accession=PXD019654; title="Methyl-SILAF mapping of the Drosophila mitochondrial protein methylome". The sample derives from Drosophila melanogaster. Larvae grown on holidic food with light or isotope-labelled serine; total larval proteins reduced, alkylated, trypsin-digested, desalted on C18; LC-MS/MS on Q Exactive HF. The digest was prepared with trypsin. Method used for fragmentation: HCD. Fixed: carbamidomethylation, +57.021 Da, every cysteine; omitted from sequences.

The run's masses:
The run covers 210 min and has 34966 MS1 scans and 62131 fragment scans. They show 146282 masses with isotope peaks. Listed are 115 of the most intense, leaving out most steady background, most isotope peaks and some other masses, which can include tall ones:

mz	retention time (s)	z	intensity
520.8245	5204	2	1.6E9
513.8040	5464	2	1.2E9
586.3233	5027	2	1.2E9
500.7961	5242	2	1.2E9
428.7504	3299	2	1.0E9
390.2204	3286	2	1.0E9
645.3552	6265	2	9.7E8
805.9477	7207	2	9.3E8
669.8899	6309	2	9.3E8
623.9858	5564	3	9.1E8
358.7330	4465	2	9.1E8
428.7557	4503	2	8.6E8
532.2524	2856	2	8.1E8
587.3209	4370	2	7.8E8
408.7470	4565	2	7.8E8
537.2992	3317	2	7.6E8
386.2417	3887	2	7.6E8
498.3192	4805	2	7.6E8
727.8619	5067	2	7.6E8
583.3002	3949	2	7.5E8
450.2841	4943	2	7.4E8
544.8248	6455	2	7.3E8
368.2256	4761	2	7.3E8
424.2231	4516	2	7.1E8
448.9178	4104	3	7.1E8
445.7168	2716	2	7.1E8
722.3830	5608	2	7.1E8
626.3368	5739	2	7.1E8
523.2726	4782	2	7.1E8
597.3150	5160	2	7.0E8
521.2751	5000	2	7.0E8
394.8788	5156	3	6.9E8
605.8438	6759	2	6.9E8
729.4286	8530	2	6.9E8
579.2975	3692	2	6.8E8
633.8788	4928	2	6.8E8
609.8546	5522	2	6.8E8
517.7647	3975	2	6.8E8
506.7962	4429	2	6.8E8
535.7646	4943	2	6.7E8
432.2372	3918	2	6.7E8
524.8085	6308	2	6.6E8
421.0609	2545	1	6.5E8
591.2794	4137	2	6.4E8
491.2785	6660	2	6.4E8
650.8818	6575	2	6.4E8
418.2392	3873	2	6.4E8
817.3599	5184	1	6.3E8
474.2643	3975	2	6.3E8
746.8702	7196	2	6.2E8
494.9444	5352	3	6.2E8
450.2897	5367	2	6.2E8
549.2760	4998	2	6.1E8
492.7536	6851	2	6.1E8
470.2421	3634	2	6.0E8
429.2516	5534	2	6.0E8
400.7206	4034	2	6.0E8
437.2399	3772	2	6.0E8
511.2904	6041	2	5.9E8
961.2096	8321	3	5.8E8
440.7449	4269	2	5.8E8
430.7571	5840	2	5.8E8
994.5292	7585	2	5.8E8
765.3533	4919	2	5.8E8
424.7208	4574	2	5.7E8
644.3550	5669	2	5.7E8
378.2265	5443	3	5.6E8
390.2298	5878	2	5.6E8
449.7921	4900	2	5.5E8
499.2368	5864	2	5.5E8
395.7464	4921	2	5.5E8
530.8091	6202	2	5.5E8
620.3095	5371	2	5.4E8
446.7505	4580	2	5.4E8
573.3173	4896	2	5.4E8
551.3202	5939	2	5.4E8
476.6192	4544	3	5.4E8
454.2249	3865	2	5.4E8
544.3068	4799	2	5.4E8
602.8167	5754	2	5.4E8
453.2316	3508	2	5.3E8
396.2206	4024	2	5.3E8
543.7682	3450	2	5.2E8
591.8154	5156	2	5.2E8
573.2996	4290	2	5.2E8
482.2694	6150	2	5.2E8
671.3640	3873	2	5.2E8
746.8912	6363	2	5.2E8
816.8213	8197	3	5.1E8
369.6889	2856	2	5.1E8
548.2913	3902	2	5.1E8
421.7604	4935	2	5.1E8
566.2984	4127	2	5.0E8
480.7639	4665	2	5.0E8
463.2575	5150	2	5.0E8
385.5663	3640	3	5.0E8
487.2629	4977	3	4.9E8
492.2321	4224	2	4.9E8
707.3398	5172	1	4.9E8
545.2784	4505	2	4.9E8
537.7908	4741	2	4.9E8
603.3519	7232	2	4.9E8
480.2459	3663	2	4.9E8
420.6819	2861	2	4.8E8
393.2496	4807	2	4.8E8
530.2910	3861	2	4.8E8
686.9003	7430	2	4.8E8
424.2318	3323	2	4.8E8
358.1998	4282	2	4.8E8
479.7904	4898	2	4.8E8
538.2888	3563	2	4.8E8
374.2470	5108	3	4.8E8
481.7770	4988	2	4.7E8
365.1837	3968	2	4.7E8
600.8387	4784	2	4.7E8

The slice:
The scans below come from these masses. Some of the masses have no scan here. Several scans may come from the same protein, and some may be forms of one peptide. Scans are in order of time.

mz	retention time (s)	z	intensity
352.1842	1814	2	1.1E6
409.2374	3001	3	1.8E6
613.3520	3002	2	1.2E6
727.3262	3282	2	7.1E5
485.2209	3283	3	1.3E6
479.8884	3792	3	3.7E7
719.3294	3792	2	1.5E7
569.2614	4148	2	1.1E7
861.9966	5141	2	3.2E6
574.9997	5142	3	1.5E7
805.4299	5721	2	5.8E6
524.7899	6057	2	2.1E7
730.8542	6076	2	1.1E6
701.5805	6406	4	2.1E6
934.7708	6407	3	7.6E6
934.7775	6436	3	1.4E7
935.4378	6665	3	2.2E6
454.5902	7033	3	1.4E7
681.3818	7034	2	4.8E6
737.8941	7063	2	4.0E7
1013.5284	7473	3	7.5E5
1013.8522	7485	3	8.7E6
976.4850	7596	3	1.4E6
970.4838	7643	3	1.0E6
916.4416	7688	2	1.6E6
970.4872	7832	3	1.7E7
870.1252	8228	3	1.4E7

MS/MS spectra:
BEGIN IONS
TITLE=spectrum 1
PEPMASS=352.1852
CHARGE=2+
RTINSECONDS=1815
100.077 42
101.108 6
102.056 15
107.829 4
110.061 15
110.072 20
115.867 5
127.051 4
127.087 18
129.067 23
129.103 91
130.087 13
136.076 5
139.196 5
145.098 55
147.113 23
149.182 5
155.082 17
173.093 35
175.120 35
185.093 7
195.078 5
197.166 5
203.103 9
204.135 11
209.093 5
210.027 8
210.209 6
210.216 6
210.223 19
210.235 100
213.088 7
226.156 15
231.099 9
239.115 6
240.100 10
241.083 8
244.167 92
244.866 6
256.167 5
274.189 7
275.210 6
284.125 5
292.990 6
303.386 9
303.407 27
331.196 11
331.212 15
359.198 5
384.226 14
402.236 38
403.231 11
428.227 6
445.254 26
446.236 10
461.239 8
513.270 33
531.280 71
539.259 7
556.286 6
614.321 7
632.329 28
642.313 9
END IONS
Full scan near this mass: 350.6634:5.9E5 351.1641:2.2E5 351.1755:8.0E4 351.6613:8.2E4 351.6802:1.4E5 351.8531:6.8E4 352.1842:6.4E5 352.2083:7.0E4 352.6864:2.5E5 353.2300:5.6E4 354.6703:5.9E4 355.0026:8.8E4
Explained peaks:
147.113,y1
244.167,y2
331.196,y3
402.236,y4
531.280,y5
632.329,y6
173.093,b2
129.103,y1-H2O
130.087,y1-NH3
226.156,y2-H2O
384.226,y4-H2O
513.270,y5-H2O
614.321,y6-H2O
155.082,b2-H2O
284.125,b3-H2O
145.098,a2
101.108,Imm-K
102.056,Imm-E
First choice: ATEASPK
Certainty: 99%

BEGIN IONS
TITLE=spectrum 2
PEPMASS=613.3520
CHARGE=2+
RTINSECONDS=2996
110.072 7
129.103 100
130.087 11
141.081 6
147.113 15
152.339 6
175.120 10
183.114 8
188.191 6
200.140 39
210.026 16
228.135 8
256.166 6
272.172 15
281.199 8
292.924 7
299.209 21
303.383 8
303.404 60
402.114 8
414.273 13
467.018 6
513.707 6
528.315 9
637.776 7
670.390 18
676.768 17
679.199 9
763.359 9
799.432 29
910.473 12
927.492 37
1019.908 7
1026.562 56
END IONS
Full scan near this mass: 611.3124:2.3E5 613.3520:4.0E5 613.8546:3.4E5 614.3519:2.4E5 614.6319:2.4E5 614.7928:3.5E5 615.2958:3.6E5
Explained peaks:
147.113,y1
414.273,y4
528.315,y5
670.390,y7
799.432,y8
927.492,y9
1026.562,y10
200.140,b2
299.209,b3
129.103,y1-H2O
130.087,y1-NH3
910.473,y9-NH3
183.114,b2-NH3
281.199,b3-H2O
228.135,VQ internal
First choice: AKVQEAANGPLK
Certainty: 99%

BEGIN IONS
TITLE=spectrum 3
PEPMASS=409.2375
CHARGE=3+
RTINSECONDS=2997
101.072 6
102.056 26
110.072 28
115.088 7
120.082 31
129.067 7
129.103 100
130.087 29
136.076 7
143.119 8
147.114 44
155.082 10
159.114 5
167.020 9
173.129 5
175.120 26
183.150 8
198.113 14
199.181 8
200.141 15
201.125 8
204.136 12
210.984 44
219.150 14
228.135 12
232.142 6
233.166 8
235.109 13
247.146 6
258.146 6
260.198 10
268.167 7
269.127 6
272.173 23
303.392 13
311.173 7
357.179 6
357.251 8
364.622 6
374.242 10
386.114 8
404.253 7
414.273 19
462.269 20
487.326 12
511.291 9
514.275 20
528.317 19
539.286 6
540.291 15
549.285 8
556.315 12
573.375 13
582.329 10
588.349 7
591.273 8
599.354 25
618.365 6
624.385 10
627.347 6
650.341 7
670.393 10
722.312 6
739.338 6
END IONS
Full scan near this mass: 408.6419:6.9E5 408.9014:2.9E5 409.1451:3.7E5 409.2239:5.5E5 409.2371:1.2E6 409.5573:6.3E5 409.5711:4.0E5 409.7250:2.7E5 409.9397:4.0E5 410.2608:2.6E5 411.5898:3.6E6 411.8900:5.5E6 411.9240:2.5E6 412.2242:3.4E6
Same neutral mass as scan 2, in a different charge state and at about the same time. The peaks in common include scan 2's b2, y1, y4, y5 and y7.
Explained peaks:
147.114,y1
260.198,y2
357.251,y3
414.273,y4
528.317,y5
599.354,y6
670.393,y7
200.141,b2
556.315,b5
627.347,b6
129.103,y1-H2O
130.087,y1-NH3
511.291,y5-NH3
582.329,y6-NH3
539.286,b5-NH3
268.167,GPL internal
269.127,NGP internal
357.179,VQE internal
101.072,Imm-Q
102.056,Imm-E
First choice: AKVQEAANGPLK
Certainty: 99%

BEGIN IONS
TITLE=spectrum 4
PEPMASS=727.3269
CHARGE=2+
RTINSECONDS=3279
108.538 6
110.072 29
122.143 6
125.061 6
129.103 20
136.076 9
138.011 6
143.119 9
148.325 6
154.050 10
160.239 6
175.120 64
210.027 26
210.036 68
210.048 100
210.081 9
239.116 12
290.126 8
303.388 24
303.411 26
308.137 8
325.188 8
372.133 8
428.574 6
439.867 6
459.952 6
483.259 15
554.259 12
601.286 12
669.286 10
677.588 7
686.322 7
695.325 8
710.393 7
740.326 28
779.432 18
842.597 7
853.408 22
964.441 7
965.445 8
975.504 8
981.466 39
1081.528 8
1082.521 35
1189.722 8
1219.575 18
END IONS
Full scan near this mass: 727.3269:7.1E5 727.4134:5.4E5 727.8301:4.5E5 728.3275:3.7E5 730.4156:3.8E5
Explained peaks:
175.120,y1
554.259,y4
669.286,y5
740.326,y6
853.408,y7
981.466,y8
1082.521,y9
1219.575,y10
372.133,b3
964.441,y8-NH3
601.286,y10-H2O^2
308.137,b3-CH4SO
695.325,parent-CH4SO^2
110.072,Imm-H
136.076,Imm-Y
965.445,y8-NH3 iso1
First choice: SM[+15.9949]HTQLADESYR
Certainty: 99%

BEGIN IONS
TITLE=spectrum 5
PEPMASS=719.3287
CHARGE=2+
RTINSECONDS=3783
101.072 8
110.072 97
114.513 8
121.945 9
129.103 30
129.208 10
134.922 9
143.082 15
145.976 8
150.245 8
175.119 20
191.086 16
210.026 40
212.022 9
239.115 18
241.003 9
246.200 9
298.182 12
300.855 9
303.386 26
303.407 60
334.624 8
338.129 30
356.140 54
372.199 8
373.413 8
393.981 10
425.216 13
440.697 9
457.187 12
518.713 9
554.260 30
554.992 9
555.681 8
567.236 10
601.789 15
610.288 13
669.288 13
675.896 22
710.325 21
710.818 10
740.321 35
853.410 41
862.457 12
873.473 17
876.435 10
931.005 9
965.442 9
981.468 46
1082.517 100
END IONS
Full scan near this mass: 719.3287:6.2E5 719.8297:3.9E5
Compared with scan 4, the neutral mass is about 16.00 Da lighter. Recurring here: that scan's y1, y4, y5, y6, y7, y8 and y9. Moved by the same mass: that scan's b3 to 356.140.
Explained peaks:
175.119,y1
425.216,y3
554.260,y4
669.288,y5
740.321,y6
853.410,y7
981.468,y8
1082.517,y9
610.288,y10^2
356.140,b3
457.187,b4
338.129,b3-H2O
567.236,b5-H2O
191.086,a2
710.325,parent-H2O^2
710.818,parent-NH3^2
239.115,HT internal
101.072,Imm-Q
110.072,Imm-H
First choice: SMHTQLADESYR
Certainty: 99%

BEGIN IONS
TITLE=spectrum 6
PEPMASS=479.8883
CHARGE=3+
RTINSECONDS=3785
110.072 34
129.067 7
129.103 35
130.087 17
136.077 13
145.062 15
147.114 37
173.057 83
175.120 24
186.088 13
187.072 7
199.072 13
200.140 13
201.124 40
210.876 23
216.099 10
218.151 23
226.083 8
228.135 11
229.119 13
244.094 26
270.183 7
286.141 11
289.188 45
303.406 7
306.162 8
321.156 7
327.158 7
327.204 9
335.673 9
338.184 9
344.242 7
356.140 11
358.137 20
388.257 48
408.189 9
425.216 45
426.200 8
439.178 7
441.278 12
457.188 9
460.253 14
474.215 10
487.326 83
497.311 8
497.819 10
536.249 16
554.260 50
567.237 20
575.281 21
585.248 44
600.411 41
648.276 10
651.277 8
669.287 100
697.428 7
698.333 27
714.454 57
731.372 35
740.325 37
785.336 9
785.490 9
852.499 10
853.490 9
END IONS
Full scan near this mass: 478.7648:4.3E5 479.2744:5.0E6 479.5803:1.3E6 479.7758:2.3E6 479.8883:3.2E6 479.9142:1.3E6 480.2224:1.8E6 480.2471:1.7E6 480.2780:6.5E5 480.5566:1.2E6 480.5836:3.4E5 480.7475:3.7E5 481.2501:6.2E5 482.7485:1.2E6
The same neutral mass as scan 5, in a different charge state and at about the same time. Recurring here: scan 5's b3, b4, y1, y3, y4, y5 and y6.
Explained peaks:
175.120,y1
338.184,y2
425.216,y3
554.260,y4
669.287,y5
740.325,y6
356.140,b3
457.188,b4
585.248,b5
698.333,b6
321.156,y2-NH3
408.189,y3-NH3
536.249,y4-H2O
651.277,y5-H2O
439.178,b4-H2O
567.237,b5-H2O
474.215,parent-NH3^3
110.072,Imm-H
136.077,Imm-Y
First choice: SMHTQLADESYR
Certainty: 99%
Likely also present: DGANIVVAAK [z=2] - y1 147.114, b2 173.057, y2 218.151, b3 244.094, y3 289.188, b4 358.137, y4 388.257, y5 487.326, y6 600.411, y7 714.454, y8 785.490

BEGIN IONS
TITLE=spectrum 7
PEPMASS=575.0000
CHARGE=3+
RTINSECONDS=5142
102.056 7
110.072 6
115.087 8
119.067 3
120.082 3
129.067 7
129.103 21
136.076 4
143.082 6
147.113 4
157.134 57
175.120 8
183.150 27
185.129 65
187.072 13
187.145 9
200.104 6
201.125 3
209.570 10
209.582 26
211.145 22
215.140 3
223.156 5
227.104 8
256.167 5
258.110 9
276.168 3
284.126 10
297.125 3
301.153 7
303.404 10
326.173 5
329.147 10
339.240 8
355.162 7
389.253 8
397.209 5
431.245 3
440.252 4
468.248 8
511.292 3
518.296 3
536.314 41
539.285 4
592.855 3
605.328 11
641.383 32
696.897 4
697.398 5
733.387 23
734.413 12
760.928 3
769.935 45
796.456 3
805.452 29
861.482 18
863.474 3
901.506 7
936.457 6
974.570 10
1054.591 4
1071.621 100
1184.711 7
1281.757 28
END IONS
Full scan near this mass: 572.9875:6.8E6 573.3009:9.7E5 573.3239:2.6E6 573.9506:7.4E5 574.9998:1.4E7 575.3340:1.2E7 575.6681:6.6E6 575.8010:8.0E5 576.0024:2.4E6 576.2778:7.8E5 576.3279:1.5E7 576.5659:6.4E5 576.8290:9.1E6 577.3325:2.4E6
Explained peaks:
175.120,y1
276.168,y2
389.253,y3
518.296,y4
605.328,y5
733.387,y6
861.482,y7
431.245,y7^2
974.570,y8
1071.621,y9
536.314,y9^2
1184.711,y10
592.855,y10^2
1281.757,y11
641.383,y11^2
734.413,y13^2
769.935,y14^2
805.452,y15^2
185.129,b2
256.167,b3
539.285,b6
1054.591,y9-NH3
696.897,y12-H2O^2
760.928,y14-H2O^2
157.134,a2
511.292,a6
115.087,AA-CO internal
129.067,AG internal
143.082,AA internal
183.150,PL-CO internal
187.072,GE internal
187.145,IT-CO internal
200.104,AAG internal
211.145,PL internal
215.140,IT internal
227.104,EP internal
258.110,AGE internal
284.126,GEP internal
329.147,AAGE internal
339.240,PLK internal
355.162,AGEP internal
397.209,GEPL internal
102.056,Imm-E
697.398,y12-H2O^2 iso1
First choice: IAAGEPLPLKQSEITR
Certainty: 99%

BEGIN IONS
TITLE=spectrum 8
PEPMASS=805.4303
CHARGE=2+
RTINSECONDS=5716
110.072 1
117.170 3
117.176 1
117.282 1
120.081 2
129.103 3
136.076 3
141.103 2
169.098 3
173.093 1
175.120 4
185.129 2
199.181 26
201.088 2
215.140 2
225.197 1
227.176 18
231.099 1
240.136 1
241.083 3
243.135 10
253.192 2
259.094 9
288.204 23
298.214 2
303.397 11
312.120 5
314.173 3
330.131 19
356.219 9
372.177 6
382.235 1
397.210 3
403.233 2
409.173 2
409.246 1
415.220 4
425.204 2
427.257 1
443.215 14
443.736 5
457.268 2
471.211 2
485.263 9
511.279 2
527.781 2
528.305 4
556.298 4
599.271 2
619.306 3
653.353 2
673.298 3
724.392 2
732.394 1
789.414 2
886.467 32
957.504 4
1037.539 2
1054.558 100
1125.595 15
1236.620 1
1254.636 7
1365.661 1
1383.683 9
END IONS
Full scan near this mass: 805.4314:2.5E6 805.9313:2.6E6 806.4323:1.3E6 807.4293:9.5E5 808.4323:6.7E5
Explained peaks:
175.120,y1
288.204,y2
403.233,y3
619.306,y5
732.394,y6
789.414,y7
886.467,y8
443.736,y8^2
957.504,y9
1054.558,y10
527.781,y10^2
1125.595,y11
1254.636,y12
1383.683,y13
227.176,b2
356.219,b3
485.263,b4
556.298,b5
653.353,b6
724.392,b7
1037.539,y10-NH3
1236.620,y12-H2O
1365.661,y13-H2O
199.181,a2
457.268,a4
528.305,a5
141.103,AP-CO internal
169.098,AP internal
173.093,EA-CO internal
201.088,EA internal
215.140,IE-CO internal
231.099,EE-CO internal
240.136,APA internal
241.083,EE-H2O internal
243.135,IE internal
259.094,EE internal
312.120,EEA-H2O internal
330.131,EEA internal
372.177,IEE internal
443.215,IEEA internal
599.271,PGLSED internal
First choice: IIEEAPAPGLSEDLR
Certainty: 99%

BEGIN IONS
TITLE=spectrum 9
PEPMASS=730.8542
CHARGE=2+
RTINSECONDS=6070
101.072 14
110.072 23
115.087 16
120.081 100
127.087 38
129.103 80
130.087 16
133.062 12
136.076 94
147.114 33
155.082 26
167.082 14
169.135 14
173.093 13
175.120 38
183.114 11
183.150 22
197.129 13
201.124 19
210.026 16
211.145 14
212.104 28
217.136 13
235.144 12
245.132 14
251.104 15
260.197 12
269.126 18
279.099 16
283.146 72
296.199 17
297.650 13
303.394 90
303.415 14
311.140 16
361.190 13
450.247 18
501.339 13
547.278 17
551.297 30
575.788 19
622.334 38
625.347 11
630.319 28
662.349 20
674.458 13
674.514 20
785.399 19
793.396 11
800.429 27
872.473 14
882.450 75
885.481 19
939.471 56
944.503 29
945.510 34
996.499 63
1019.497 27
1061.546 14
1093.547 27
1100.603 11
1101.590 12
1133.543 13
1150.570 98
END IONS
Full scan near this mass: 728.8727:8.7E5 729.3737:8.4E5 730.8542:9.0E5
Explained peaks:
175.120,y1
450.247,y4
551.297,y5
622.334,y6
785.399,y7
882.450,y8
939.471,y9
996.499,y10
1093.547,y11
547.278,y11^2
1150.570,y12
575.788,y12^2
311.140,b2
1133.543,y12-NH3
283.146,a2
127.087,GP-CO internal
155.082,GP internal
173.093,AT internal
212.104,GPG internal
269.126,GPGG internal
120.081,Imm-F
136.076,Imm-Y
First choice: FYGPGGPYATFAGR
Certainty: 99%

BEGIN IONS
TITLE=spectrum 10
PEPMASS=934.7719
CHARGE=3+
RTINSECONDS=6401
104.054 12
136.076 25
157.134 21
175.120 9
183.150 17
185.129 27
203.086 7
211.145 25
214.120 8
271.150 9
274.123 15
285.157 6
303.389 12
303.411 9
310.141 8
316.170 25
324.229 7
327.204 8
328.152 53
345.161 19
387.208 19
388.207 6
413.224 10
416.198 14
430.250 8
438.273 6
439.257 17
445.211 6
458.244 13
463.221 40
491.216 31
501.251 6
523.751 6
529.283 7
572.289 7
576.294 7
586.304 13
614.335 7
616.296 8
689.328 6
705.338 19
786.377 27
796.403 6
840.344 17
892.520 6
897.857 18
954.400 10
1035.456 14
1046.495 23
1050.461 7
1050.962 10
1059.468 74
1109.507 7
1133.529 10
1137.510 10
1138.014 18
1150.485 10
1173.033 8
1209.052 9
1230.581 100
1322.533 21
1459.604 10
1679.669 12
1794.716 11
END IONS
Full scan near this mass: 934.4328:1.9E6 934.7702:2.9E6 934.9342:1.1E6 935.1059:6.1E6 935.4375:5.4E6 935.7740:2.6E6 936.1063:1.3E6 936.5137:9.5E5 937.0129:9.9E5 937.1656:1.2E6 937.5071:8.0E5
Explained peaks:
175.120,y1
576.294,y4
705.338,y5
1035.456,y8
1150.485,y9
1322.533,y11
1459.604,y12
1679.669,y14
840.344,y14^2
1794.716,y15
897.857,y15^2
954.400,y16^2
1059.468,y18^2
1137.510,y20^2
1173.033,y21^2
185.129,b2
316.170,b3
387.208,b4
458.244,b5
529.283,b6
586.304,b7
1050.461,y18-H2O^2
1050.962,y18-NH3^2
157.134,a2
430.250,a5
183.150,PI-CO internal
203.086,MA internal
211.145,PI internal
214.120,AAA internal
274.123,CL internal
324.229,PII internal
345.161,MAAA internal
439.257,PIIN[+0.9840] internal
104.054,Imm-M
136.076,Imm-Y
1138.014,y20^2 iso1
First choice: AIMAAAGVPIIN[+0.9840]GYHGDDQSDECLQR
Certainty: 99%

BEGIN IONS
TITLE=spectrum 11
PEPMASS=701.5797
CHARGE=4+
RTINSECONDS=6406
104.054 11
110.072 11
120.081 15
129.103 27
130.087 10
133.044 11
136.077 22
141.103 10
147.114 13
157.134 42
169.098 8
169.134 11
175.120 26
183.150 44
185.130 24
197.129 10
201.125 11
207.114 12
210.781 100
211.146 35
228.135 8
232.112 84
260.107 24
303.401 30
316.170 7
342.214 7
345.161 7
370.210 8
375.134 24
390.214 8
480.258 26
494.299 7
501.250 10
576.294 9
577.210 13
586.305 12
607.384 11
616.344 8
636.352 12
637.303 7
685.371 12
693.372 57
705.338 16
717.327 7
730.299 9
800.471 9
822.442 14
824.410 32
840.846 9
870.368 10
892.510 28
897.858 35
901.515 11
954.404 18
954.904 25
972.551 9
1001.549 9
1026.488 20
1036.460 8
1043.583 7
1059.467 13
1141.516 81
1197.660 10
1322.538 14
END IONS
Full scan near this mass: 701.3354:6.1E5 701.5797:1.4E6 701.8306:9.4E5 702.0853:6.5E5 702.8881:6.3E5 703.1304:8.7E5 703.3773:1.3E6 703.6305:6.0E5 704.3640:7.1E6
Explained peaks:
175.120,y1
576.294,y4
705.338,y5
1322.538,y11
730.299,y12^2
897.858,y15^2
954.404,y16^2
1059.467,y18^2
185.130,b2
316.170,b3
586.305,b7
685.371,b8
157.134,a2
228.135,AGV internal
345.161,MAAA internal
104.054,Imm-M
110.072,Imm-H
133.044,Imm-C(cam)
136.077,Imm-Y
954.904,y16^2 iso1
First choice: AIMAAAGVPIIN[+0.9840]GYHGDDQSDECLQR with an M+1 precursor
Certainty: 90%

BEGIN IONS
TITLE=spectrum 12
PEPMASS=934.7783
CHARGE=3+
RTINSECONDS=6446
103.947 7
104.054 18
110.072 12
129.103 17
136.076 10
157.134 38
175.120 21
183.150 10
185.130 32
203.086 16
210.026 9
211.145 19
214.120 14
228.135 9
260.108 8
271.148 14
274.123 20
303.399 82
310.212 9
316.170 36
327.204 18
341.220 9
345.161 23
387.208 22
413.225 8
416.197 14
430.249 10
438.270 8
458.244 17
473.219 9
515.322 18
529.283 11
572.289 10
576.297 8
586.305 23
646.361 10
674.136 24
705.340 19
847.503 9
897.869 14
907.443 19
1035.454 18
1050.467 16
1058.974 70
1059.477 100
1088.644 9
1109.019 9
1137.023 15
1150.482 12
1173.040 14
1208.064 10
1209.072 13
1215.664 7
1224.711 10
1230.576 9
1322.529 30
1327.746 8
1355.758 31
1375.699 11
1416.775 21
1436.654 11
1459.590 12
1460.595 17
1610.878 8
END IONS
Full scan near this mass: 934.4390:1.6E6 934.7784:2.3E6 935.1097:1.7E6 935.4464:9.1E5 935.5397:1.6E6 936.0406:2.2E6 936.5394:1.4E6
Explained peaks:
175.120,y1
576.297,y4
705.340,y5
1035.454,y8
1150.482,y9
1322.529,y11
1459.590,y12
1058.974,y18^2
1137.023,y20^2
1208.064,y22^2
185.130,b2
316.170,b3
387.208,b4
458.244,b5
529.283,b6
586.305,b7
1050.467,y18-NH3^2
157.134,a2
430.249,a5
214.120,AAA internal
228.135,AGV internal
274.123,MAA internal
310.212,VPI internal
341.220,IIN internal
345.161,MAAA internal
438.270,PIIN internal
104.054,Imm-M
110.072,Imm-H
136.076,Imm-Y
1059.477,y18^2 iso1
1460.595,y12 iso1
First choice: AIMAAAGVPIINGYHGDDQSDECLQR with an M+1 precursor
Certainty: 95%

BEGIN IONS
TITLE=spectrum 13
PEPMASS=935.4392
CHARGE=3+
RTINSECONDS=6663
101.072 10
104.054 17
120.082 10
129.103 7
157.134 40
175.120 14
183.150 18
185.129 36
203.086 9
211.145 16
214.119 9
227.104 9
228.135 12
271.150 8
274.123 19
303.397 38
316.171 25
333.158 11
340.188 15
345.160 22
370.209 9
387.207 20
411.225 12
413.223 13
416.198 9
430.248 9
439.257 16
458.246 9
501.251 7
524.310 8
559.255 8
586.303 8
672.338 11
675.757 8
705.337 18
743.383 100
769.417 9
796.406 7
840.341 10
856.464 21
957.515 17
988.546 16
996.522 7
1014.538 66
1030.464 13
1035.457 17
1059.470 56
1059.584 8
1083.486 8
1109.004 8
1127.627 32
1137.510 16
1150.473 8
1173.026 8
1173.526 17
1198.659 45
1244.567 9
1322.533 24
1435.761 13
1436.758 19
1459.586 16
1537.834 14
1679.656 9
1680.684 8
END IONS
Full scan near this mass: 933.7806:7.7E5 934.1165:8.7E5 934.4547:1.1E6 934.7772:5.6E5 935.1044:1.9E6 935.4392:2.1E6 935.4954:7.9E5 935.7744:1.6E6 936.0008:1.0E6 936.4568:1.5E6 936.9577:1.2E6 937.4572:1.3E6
Explained peaks:
175.120,y1
705.337,y5
1035.457,y8
1150.473,y9
1322.533,y11
1459.586,y12
1679.656,y14
840.341,y14^2
1059.470,y18^2
1109.004,y19^2
1137.510,y20^2
1173.026,y21^2
185.129,b2
316.171,b3
387.207,b4
458.246,b5
586.303,b7
157.134,a2
430.248,a5
214.119,AAA internal
228.135,AGV internal
274.123,MAA internal
345.160,MAAA internal
439.257,PIIN[+0.9840] internal
101.072,Imm-Q
104.054,Imm-M
1173.526,y21^2 iso1
First choice: AIMAAAGVPIIN[+0.9840]GYHGDDQSDECLQR with an M+2 precursor
Certainty: 90%

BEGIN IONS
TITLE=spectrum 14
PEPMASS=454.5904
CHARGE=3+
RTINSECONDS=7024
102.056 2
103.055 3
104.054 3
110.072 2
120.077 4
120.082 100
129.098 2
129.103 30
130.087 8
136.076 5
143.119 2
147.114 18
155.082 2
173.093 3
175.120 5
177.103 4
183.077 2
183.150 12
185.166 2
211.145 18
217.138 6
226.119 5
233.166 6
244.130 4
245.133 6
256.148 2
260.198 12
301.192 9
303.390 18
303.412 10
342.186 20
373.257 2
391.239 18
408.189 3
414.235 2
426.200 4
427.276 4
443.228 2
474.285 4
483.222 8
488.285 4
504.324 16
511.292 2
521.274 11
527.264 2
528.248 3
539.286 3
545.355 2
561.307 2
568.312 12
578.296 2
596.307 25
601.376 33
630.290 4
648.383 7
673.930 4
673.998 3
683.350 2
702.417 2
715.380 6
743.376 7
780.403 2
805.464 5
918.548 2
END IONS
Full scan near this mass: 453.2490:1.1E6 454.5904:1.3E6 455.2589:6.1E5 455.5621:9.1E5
Explained peaks:
147.114,y1
260.198,y2
391.239,y3
504.324,y4
601.376,y5
301.192,y5^2
805.464,y7
918.548,y8
129.103,y1-H2O
130.087,y1-NH3
183.077,b2-H2O
426.200,b4-H2O
539.286,b5-H2O
596.307,b6-H2O
743.376,b7-H2O
102.056,a1
173.093,a2
183.150,PL-CO internal
211.145,PL internal
217.138,LM-CO internal
244.130,DK internal
245.133,LM internal
342.186,PLM internal
414.235,DKIG internal
104.054,Imm-M
120.082,Imm-F
First choice: EADKIGFPLMIK
Certainty: 99%

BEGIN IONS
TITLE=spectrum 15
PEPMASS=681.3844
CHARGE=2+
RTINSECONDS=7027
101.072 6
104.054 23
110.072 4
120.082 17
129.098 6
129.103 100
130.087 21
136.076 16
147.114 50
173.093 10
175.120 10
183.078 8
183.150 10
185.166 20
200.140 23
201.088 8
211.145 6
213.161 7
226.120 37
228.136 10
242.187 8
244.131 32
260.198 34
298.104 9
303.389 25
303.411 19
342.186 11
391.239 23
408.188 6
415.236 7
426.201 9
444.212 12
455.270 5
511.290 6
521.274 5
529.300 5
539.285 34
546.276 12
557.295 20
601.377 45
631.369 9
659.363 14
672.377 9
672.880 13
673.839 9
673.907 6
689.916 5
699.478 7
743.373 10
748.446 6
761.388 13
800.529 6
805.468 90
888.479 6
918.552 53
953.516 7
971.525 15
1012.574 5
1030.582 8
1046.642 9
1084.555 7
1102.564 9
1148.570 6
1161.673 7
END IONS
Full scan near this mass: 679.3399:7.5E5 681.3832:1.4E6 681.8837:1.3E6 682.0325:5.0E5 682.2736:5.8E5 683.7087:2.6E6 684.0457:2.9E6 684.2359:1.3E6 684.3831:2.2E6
Same neutral mass as scan 14, in a different charge state and at about the same time. The peaks in common include that scan's y1, y2, y3, y5, y7 and y8.
Explained peaks:
147.114,y1
260.198,y2
391.239,y3
601.377,y5
748.446,y6
805.468,y7
918.552,y8
1046.642,y9
1161.673,y10
201.088,b2
444.212,b4
557.295,b5
761.388,b7
971.525,b9
1102.564,b10
129.103,y1-H2O
130.087,y1-NH3
242.187,y2-H2O
183.078,b2-H2O
298.104,b3-H2O
426.201,b4-H2O
539.285,b5-H2O
743.373,b7-H2O
953.516,b9-H2O
1084.555,b10-H2O
173.093,a2
529.300,a5
672.377,parent-H2O^2
183.150,PL-CO internal
211.145,PL internal
244.131,DK internal
342.186,PLM internal
415.236,IGFP internal
455.270,PLMI internal
104.054,Imm-M
120.082,Imm-F
672.880,parent-H2O^2 iso1
First choice: EADKIGFPLMIK
Certainty: 99%

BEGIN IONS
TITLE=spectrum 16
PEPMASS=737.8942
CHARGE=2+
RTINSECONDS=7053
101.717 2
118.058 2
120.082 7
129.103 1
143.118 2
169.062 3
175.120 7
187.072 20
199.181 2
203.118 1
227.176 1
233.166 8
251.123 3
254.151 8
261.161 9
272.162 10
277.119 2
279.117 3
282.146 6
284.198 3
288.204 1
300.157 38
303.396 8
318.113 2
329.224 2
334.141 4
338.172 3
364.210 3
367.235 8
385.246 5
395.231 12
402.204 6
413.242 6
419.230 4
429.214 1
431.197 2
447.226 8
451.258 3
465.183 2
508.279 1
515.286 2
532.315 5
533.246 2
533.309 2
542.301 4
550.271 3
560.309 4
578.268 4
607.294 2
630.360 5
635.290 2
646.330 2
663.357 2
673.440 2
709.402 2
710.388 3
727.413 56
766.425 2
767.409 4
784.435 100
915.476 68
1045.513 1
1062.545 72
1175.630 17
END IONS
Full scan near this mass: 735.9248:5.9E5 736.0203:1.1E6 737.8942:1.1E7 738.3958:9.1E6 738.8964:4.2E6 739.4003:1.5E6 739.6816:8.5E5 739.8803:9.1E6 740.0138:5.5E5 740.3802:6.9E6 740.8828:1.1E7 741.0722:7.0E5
Explained peaks:
175.120,y1
288.204,y2
533.309,y5
630.360,y6
727.413,y7
364.210,y7^2
784.435,y8
915.476,y9
1062.545,y10
1175.630,y11
187.072,b2
300.157,b3
413.242,b4
560.309,b5
709.402,y7-H2O
710.388,y7-NH3
766.425,y8-H2O
767.409,y8-NH3
1045.513,y10-NH3
169.062,b2-H2O
282.146,b3-H2O
395.231,b4-H2O
542.301,b5-H2O
272.162,a3
385.246,a4
532.315,a5
199.181,II-CO internal
227.176,II internal
233.166,IF-CO internal
251.123,FM-CO internal
261.161,IF internal
279.117,FM internal
284.198,GII internal
120.082,Imm-F
First choice: EGIIFMGPPSSAIR
Certainty: 99%

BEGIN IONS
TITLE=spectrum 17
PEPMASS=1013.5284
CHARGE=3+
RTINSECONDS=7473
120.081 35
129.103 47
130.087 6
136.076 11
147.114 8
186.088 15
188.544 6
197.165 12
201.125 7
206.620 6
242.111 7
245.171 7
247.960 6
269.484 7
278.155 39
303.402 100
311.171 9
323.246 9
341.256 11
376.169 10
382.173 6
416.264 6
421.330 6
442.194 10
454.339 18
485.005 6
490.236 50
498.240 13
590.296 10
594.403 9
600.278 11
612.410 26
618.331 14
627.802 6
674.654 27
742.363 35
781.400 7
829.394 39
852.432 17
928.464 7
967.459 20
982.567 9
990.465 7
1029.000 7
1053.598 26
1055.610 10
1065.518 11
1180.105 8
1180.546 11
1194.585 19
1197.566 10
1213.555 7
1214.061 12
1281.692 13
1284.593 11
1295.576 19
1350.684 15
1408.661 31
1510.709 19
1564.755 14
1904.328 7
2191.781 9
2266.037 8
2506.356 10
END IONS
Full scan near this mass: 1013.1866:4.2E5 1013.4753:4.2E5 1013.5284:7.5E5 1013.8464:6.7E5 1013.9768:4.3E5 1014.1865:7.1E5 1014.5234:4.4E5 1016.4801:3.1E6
Explained peaks:
147.114,y1
278.155,y2
490.236,y4
618.331,y5
781.400,y6
852.432,y7
967.459,y8
1194.585,y10
1350.684,y12
1510.709,y13
341.256,b3
454.339,b4
612.410,b6
982.567,b10
1053.598,b11
1281.692,b13
129.103,y1-H2O
130.087,y1-NH3
323.246,b3-H2O
594.403,b6-H2O
376.169,PMF internal
442.194,PSADA internal
120.081,Imm-F
136.076,Imm-Y
First choice: KVIISAPSADAPMFVCGVNLDAYKPDMK with an M+1 precursor
Certainty: 90%

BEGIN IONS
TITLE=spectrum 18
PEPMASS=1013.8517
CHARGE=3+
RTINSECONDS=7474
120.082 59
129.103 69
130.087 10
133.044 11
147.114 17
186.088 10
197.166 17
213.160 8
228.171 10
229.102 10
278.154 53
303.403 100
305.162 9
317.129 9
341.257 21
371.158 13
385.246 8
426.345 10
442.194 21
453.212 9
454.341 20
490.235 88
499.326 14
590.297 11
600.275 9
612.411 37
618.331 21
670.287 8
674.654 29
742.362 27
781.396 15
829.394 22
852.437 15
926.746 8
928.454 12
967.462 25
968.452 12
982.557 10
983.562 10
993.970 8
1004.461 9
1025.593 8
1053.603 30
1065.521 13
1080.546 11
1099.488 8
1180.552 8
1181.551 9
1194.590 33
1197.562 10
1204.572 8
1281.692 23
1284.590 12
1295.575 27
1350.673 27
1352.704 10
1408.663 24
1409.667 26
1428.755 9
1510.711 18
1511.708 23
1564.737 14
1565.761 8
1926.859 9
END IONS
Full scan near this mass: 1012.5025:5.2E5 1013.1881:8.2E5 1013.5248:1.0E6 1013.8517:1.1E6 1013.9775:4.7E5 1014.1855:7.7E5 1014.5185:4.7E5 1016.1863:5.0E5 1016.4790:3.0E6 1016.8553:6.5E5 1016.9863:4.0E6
Explained peaks:
147.114,y1
278.154,y2
490.235,y4
618.331,y5
781.396,y6
852.437,y7
967.462,y8
1080.546,y9
1194.590,y10
1350.673,y12
1510.711,y13
228.171,b2
341.257,b3
454.341,b4
612.411,b6
982.557,b10
1053.603,b11
1281.692,b13
1428.755,b14
129.103,y1-H2O
130.087,y1-NH3
1204.572,y22-H2O^2
426.345,a4
213.160,VI internal
229.102,PM internal
317.129,VCG internal
371.158,PSAD internal
385.246,IISA internal
442.194,PSADA internal
120.082,Imm-F
133.044,Imm-C(cam)
983.562,b10 iso1
1511.708,y13 iso1
First choice: KVIISAPSADAPMFVCGVNLDAYKPDMK with an M+2 precursor
Certainty: 99%

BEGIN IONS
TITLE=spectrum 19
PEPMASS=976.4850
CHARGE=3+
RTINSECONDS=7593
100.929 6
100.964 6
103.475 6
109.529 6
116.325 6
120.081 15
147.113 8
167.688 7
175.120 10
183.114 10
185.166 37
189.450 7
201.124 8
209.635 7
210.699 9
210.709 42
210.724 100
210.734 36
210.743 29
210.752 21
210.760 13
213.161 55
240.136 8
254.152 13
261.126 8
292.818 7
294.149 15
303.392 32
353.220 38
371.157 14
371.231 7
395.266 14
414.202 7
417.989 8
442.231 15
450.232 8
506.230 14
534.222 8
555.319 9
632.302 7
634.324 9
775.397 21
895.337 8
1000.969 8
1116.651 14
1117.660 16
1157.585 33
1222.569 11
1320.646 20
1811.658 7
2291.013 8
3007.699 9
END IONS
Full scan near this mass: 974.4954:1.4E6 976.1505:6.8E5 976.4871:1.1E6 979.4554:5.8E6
Explained peaks:
147.113,y1
294.149,y2
506.230,y4
634.324,y5
1000.969,y17^2
213.161,b2
442.231,y4-CH4SO
395.266,b4-H2O
185.166,a2
371.157,PSAD internal
414.202,NLDA internal
120.081,Imm-F
First choice: VIISAPSADAPMFVCGVNLDAYKPDM[+15.9949]K with an M+2 precursor
Certainty: 60%

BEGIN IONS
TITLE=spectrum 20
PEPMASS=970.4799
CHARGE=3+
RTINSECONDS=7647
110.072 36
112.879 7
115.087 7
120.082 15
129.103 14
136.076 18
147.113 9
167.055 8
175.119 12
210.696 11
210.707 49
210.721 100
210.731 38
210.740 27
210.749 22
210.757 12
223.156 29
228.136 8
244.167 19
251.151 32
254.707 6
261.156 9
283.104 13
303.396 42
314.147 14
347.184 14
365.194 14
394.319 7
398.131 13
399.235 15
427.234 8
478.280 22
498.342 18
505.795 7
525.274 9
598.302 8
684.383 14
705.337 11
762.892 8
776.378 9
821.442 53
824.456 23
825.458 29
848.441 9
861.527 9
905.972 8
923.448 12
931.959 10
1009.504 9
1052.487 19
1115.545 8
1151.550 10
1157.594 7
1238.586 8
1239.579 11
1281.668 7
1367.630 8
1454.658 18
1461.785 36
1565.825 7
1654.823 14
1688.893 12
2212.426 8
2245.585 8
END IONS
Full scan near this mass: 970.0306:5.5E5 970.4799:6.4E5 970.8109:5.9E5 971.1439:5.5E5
Explained peaks:
175.119,y1
705.337,y5
776.378,y6
923.448,y7
1052.487,y8
1151.550,y9
1238.586,y10
1367.630,y11
1454.658,y12
684.383,b7
821.442,b8
598.302,b12^2
762.892,b15-H2O^2
1654.823,b16-NH3
110.072,Imm-H
120.082,Imm-F
136.076,Imm-Y
1239.579,y10 iso1
First choice: RSGAQAIHPGYGFLSESVEFAELCQR
Certainty: 90%

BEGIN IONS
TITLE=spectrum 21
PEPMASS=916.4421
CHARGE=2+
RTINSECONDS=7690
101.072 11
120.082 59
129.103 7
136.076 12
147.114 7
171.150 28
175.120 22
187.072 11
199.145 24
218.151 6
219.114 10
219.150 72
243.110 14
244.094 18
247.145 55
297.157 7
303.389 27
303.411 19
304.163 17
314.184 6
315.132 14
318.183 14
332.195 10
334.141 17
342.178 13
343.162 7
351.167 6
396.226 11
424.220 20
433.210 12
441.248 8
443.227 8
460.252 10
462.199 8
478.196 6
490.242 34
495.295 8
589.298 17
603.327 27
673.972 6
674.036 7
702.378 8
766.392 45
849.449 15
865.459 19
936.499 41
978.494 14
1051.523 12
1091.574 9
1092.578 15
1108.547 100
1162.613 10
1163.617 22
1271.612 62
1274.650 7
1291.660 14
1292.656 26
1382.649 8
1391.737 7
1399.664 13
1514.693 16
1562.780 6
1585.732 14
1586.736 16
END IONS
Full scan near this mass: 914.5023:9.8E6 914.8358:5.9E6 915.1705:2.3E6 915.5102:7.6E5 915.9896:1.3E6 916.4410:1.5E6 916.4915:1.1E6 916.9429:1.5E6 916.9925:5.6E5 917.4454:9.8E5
Explained peaks:
175.120,y1
304.163,y2
490.242,y3
603.327,y4
766.392,y5
865.459,y6
936.499,y7
1051.523,y8
1108.547,y9
1271.612,y10
1399.664,y11
1514.693,y12
1585.732,y13
247.145,b2
318.183,b3
433.210,b4
1382.649,y11-NH3
219.150,a2
187.072,AD internal
219.114,FA internal
244.094,DQ internal
315.132,ADQ internal
334.141,FAD internal
343.162,GDAV internal
462.199,FADQ internal
478.196,ADQY internal
101.072,Imm-Q
120.082,Imm-F
136.076,Imm-Y
1586.736,y13 iso1
First choice: VFADQYGDAVYLWER
Certainty: 99%

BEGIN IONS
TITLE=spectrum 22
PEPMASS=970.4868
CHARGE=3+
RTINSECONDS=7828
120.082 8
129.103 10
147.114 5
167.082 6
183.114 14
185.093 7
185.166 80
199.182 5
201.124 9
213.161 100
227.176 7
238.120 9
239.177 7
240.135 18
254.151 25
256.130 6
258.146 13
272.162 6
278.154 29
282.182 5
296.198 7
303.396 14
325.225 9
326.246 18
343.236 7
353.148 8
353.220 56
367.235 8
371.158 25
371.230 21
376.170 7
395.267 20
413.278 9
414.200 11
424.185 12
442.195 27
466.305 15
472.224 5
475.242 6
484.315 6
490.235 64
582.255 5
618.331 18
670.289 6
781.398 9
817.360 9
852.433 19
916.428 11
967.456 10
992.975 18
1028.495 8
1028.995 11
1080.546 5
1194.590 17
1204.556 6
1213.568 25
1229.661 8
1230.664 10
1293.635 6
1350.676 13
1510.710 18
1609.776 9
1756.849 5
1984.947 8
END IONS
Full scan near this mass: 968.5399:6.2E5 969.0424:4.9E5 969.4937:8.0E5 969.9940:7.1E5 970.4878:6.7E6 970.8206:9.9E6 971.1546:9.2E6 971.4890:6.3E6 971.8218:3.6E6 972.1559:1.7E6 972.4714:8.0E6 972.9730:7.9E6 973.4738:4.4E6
Explained peaks:
147.114,y1
278.154,y2
490.235,y4
618.331,y5
781.398,y6
852.433,y7
967.456,y8
1080.546,y9
1194.590,y10
1350.676,y12
1510.710,y13
1609.776,y14
1756.849,y15
1984.947,y17
992.975,y17^2
1028.495,y18^2
1213.568,y22^2
213.161,b2
326.246,b3
413.278,b4
484.315,b5
129.103,y1-H2O
472.224,y4-H2O
1204.556,y22-H2O^2
395.267,b4-H2O
466.305,b5-H2O
185.166,a2
167.082,PS-H2O internal
183.114,IS-H2O internal
185.093,PS internal
199.182,II-CO internal
201.124,IS internal
227.176,II internal
238.120,SAP-H2O internal
254.151,ISA-H2O internal
256.130,SAP internal
272.162,ISA internal
371.158,PSAD internal
376.170,PMF internal
414.200,NLDA internal
442.195,PSADA internal
475.242,PMFV internal
120.082,Imm-F
1028.995,y18^2 iso1
First choice: VIISAPSADAPMFVCGVNLDAYKPDMK
Certainty: 99%

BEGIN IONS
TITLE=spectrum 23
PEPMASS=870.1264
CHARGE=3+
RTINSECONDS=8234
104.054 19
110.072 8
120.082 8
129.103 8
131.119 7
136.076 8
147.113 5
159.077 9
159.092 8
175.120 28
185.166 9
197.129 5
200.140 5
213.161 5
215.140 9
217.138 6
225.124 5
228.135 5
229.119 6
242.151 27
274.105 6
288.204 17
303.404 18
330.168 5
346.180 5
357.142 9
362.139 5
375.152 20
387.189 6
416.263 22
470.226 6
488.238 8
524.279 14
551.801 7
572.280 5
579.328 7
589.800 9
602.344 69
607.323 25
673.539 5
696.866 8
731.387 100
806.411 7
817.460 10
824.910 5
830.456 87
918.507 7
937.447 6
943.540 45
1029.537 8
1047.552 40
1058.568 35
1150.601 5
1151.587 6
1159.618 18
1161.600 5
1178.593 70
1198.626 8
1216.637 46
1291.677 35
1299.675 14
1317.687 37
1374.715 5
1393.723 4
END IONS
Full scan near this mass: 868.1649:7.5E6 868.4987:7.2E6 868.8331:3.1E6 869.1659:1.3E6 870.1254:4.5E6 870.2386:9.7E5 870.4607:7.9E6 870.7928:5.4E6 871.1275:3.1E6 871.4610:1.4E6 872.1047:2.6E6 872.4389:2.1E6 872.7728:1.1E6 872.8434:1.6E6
Explained peaks:
175.120,y1
288.204,y2
416.263,y3
602.344,y4
731.387,y5
830.456,y6
943.540,y7
1058.568,y8
1159.618,y9
1216.637,y10
1317.687,y11
242.151,b2
607.323,b5
817.460,b7
918.507,b8
1047.552,b9
524.279,b9^2
1178.593,b10
589.800,b10^2
1291.677,b11
696.866,b12^2
1198.626,y10-H2O
1299.675,y11-H2O
225.124,b2-NH3
1029.537,b9-H2O
1374.715,b12-H2O
579.328,a5
1150.601,a10
159.077,TG internal
185.166,LV-CO internal
197.129,IT-H2O internal
200.140,QV-CO internal
213.161,LV internal
215.140,IT internal
228.135,QV internal
229.119,VE internal
274.105,GTD internal
330.168,TDL internal
346.180,MIT internal
362.139,TEM internal
375.152,TGTD internal
387.189,GTDL internal
572.280,PITEM internal
104.054,Imm-M
110.072,Imm-H
159.092,Imm-W
First choice: LQVEHPITEMITGTDLVEWQIR
Certainty: 99%

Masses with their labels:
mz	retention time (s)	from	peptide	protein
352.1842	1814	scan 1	ATEASPK	Mccc1
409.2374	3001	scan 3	AKVQEAANGPLK	Gapdh2
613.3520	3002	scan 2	AKVQEAANGPLK	Gapdh2
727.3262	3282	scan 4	SM[+15.9949]HTQLADESYR	Mccc1
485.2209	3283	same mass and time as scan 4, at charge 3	SM[+15.9949]HTQLADESYR	Mccc1
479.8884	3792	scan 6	SMHTQLADESYR	Mccc1
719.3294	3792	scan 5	SMHTQLADESYR	Mccc1
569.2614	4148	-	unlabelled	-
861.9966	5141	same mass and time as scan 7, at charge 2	IAAGEPLPLKQSEITR	Mccc1
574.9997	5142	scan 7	IAAGEPLPLKQSEITR	Mccc1
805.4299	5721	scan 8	IIEEAPAPGLSEDLR	Mccc1
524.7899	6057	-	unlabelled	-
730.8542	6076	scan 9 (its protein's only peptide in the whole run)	FYGPGGPYATFAGR	MSBP (rests on one peptide)
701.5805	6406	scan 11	AIMAAAGVPIIN[+0.9840]GYHGDDQSDECLQR with an M+1 precursor	Mccc1
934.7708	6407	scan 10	AIMAAAGVPIIN[+0.9840]GYHGDDQSDECLQR	Mccc1
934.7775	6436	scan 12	AIMAAAGVPIINGYHGDDQSDECLQR with an M+1 precursor	Mccc1
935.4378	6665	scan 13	AIMAAAGVPIIN[+0.9840]GYHGDDQSDECLQR with an M+2 precursor	Mccc1
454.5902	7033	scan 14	EADKIGFPLMIK	Mccc1
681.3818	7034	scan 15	EADKIGFPLMIK	Mccc1
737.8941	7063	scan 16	EGIIFMGPPSSAIR	Mccc1
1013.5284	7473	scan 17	KVIISAPSADAPMFVCGVNLDAYKPDMK with an M+1 precursor	Gapdh2
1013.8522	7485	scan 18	KVIISAPSADAPMFVCGVNLDAYKPDMK with an M+2 precursor	Gapdh2
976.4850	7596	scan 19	VIISAPSADAPMFVCGVNLDAYKPDM[+15.9949]K with an M+2 precursor (uncertain)	Gapdh2, if the peptide is right
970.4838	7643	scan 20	RSGAQAIHPGYGFLSESVEFAELCQR	Mccc1
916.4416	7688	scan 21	VFADQYGDAVYLWER	Mccc1
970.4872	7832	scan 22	VIISAPSADAPMFVCGVNLDAYKPDMK	Gapdh2
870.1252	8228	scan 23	LQVEHPITEMITGTDLVEWQIR	Mccc1

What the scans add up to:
- Scans 1, 4, 5, 6, 7, 8, 10, 11, 12, 13, 14, 15, 16, 20, 21 and 23: 10 peptides of GM14617p (Mccc1, Q9V9T5). These scans cover residues 17-23, 64-75, 97-136, 146-183, 238-252, 263-277 and 319-356 of its 698 residues.
- Scans 2, 3, 17, 18 and 22: 3 peptides of Glyceraldehyde-3-phosphate dehydrogenase 2 (Gapdh2, P07487). These scans cover residues 115-142 and 257-268 of its 332 residues. Scan 19 may belong here too.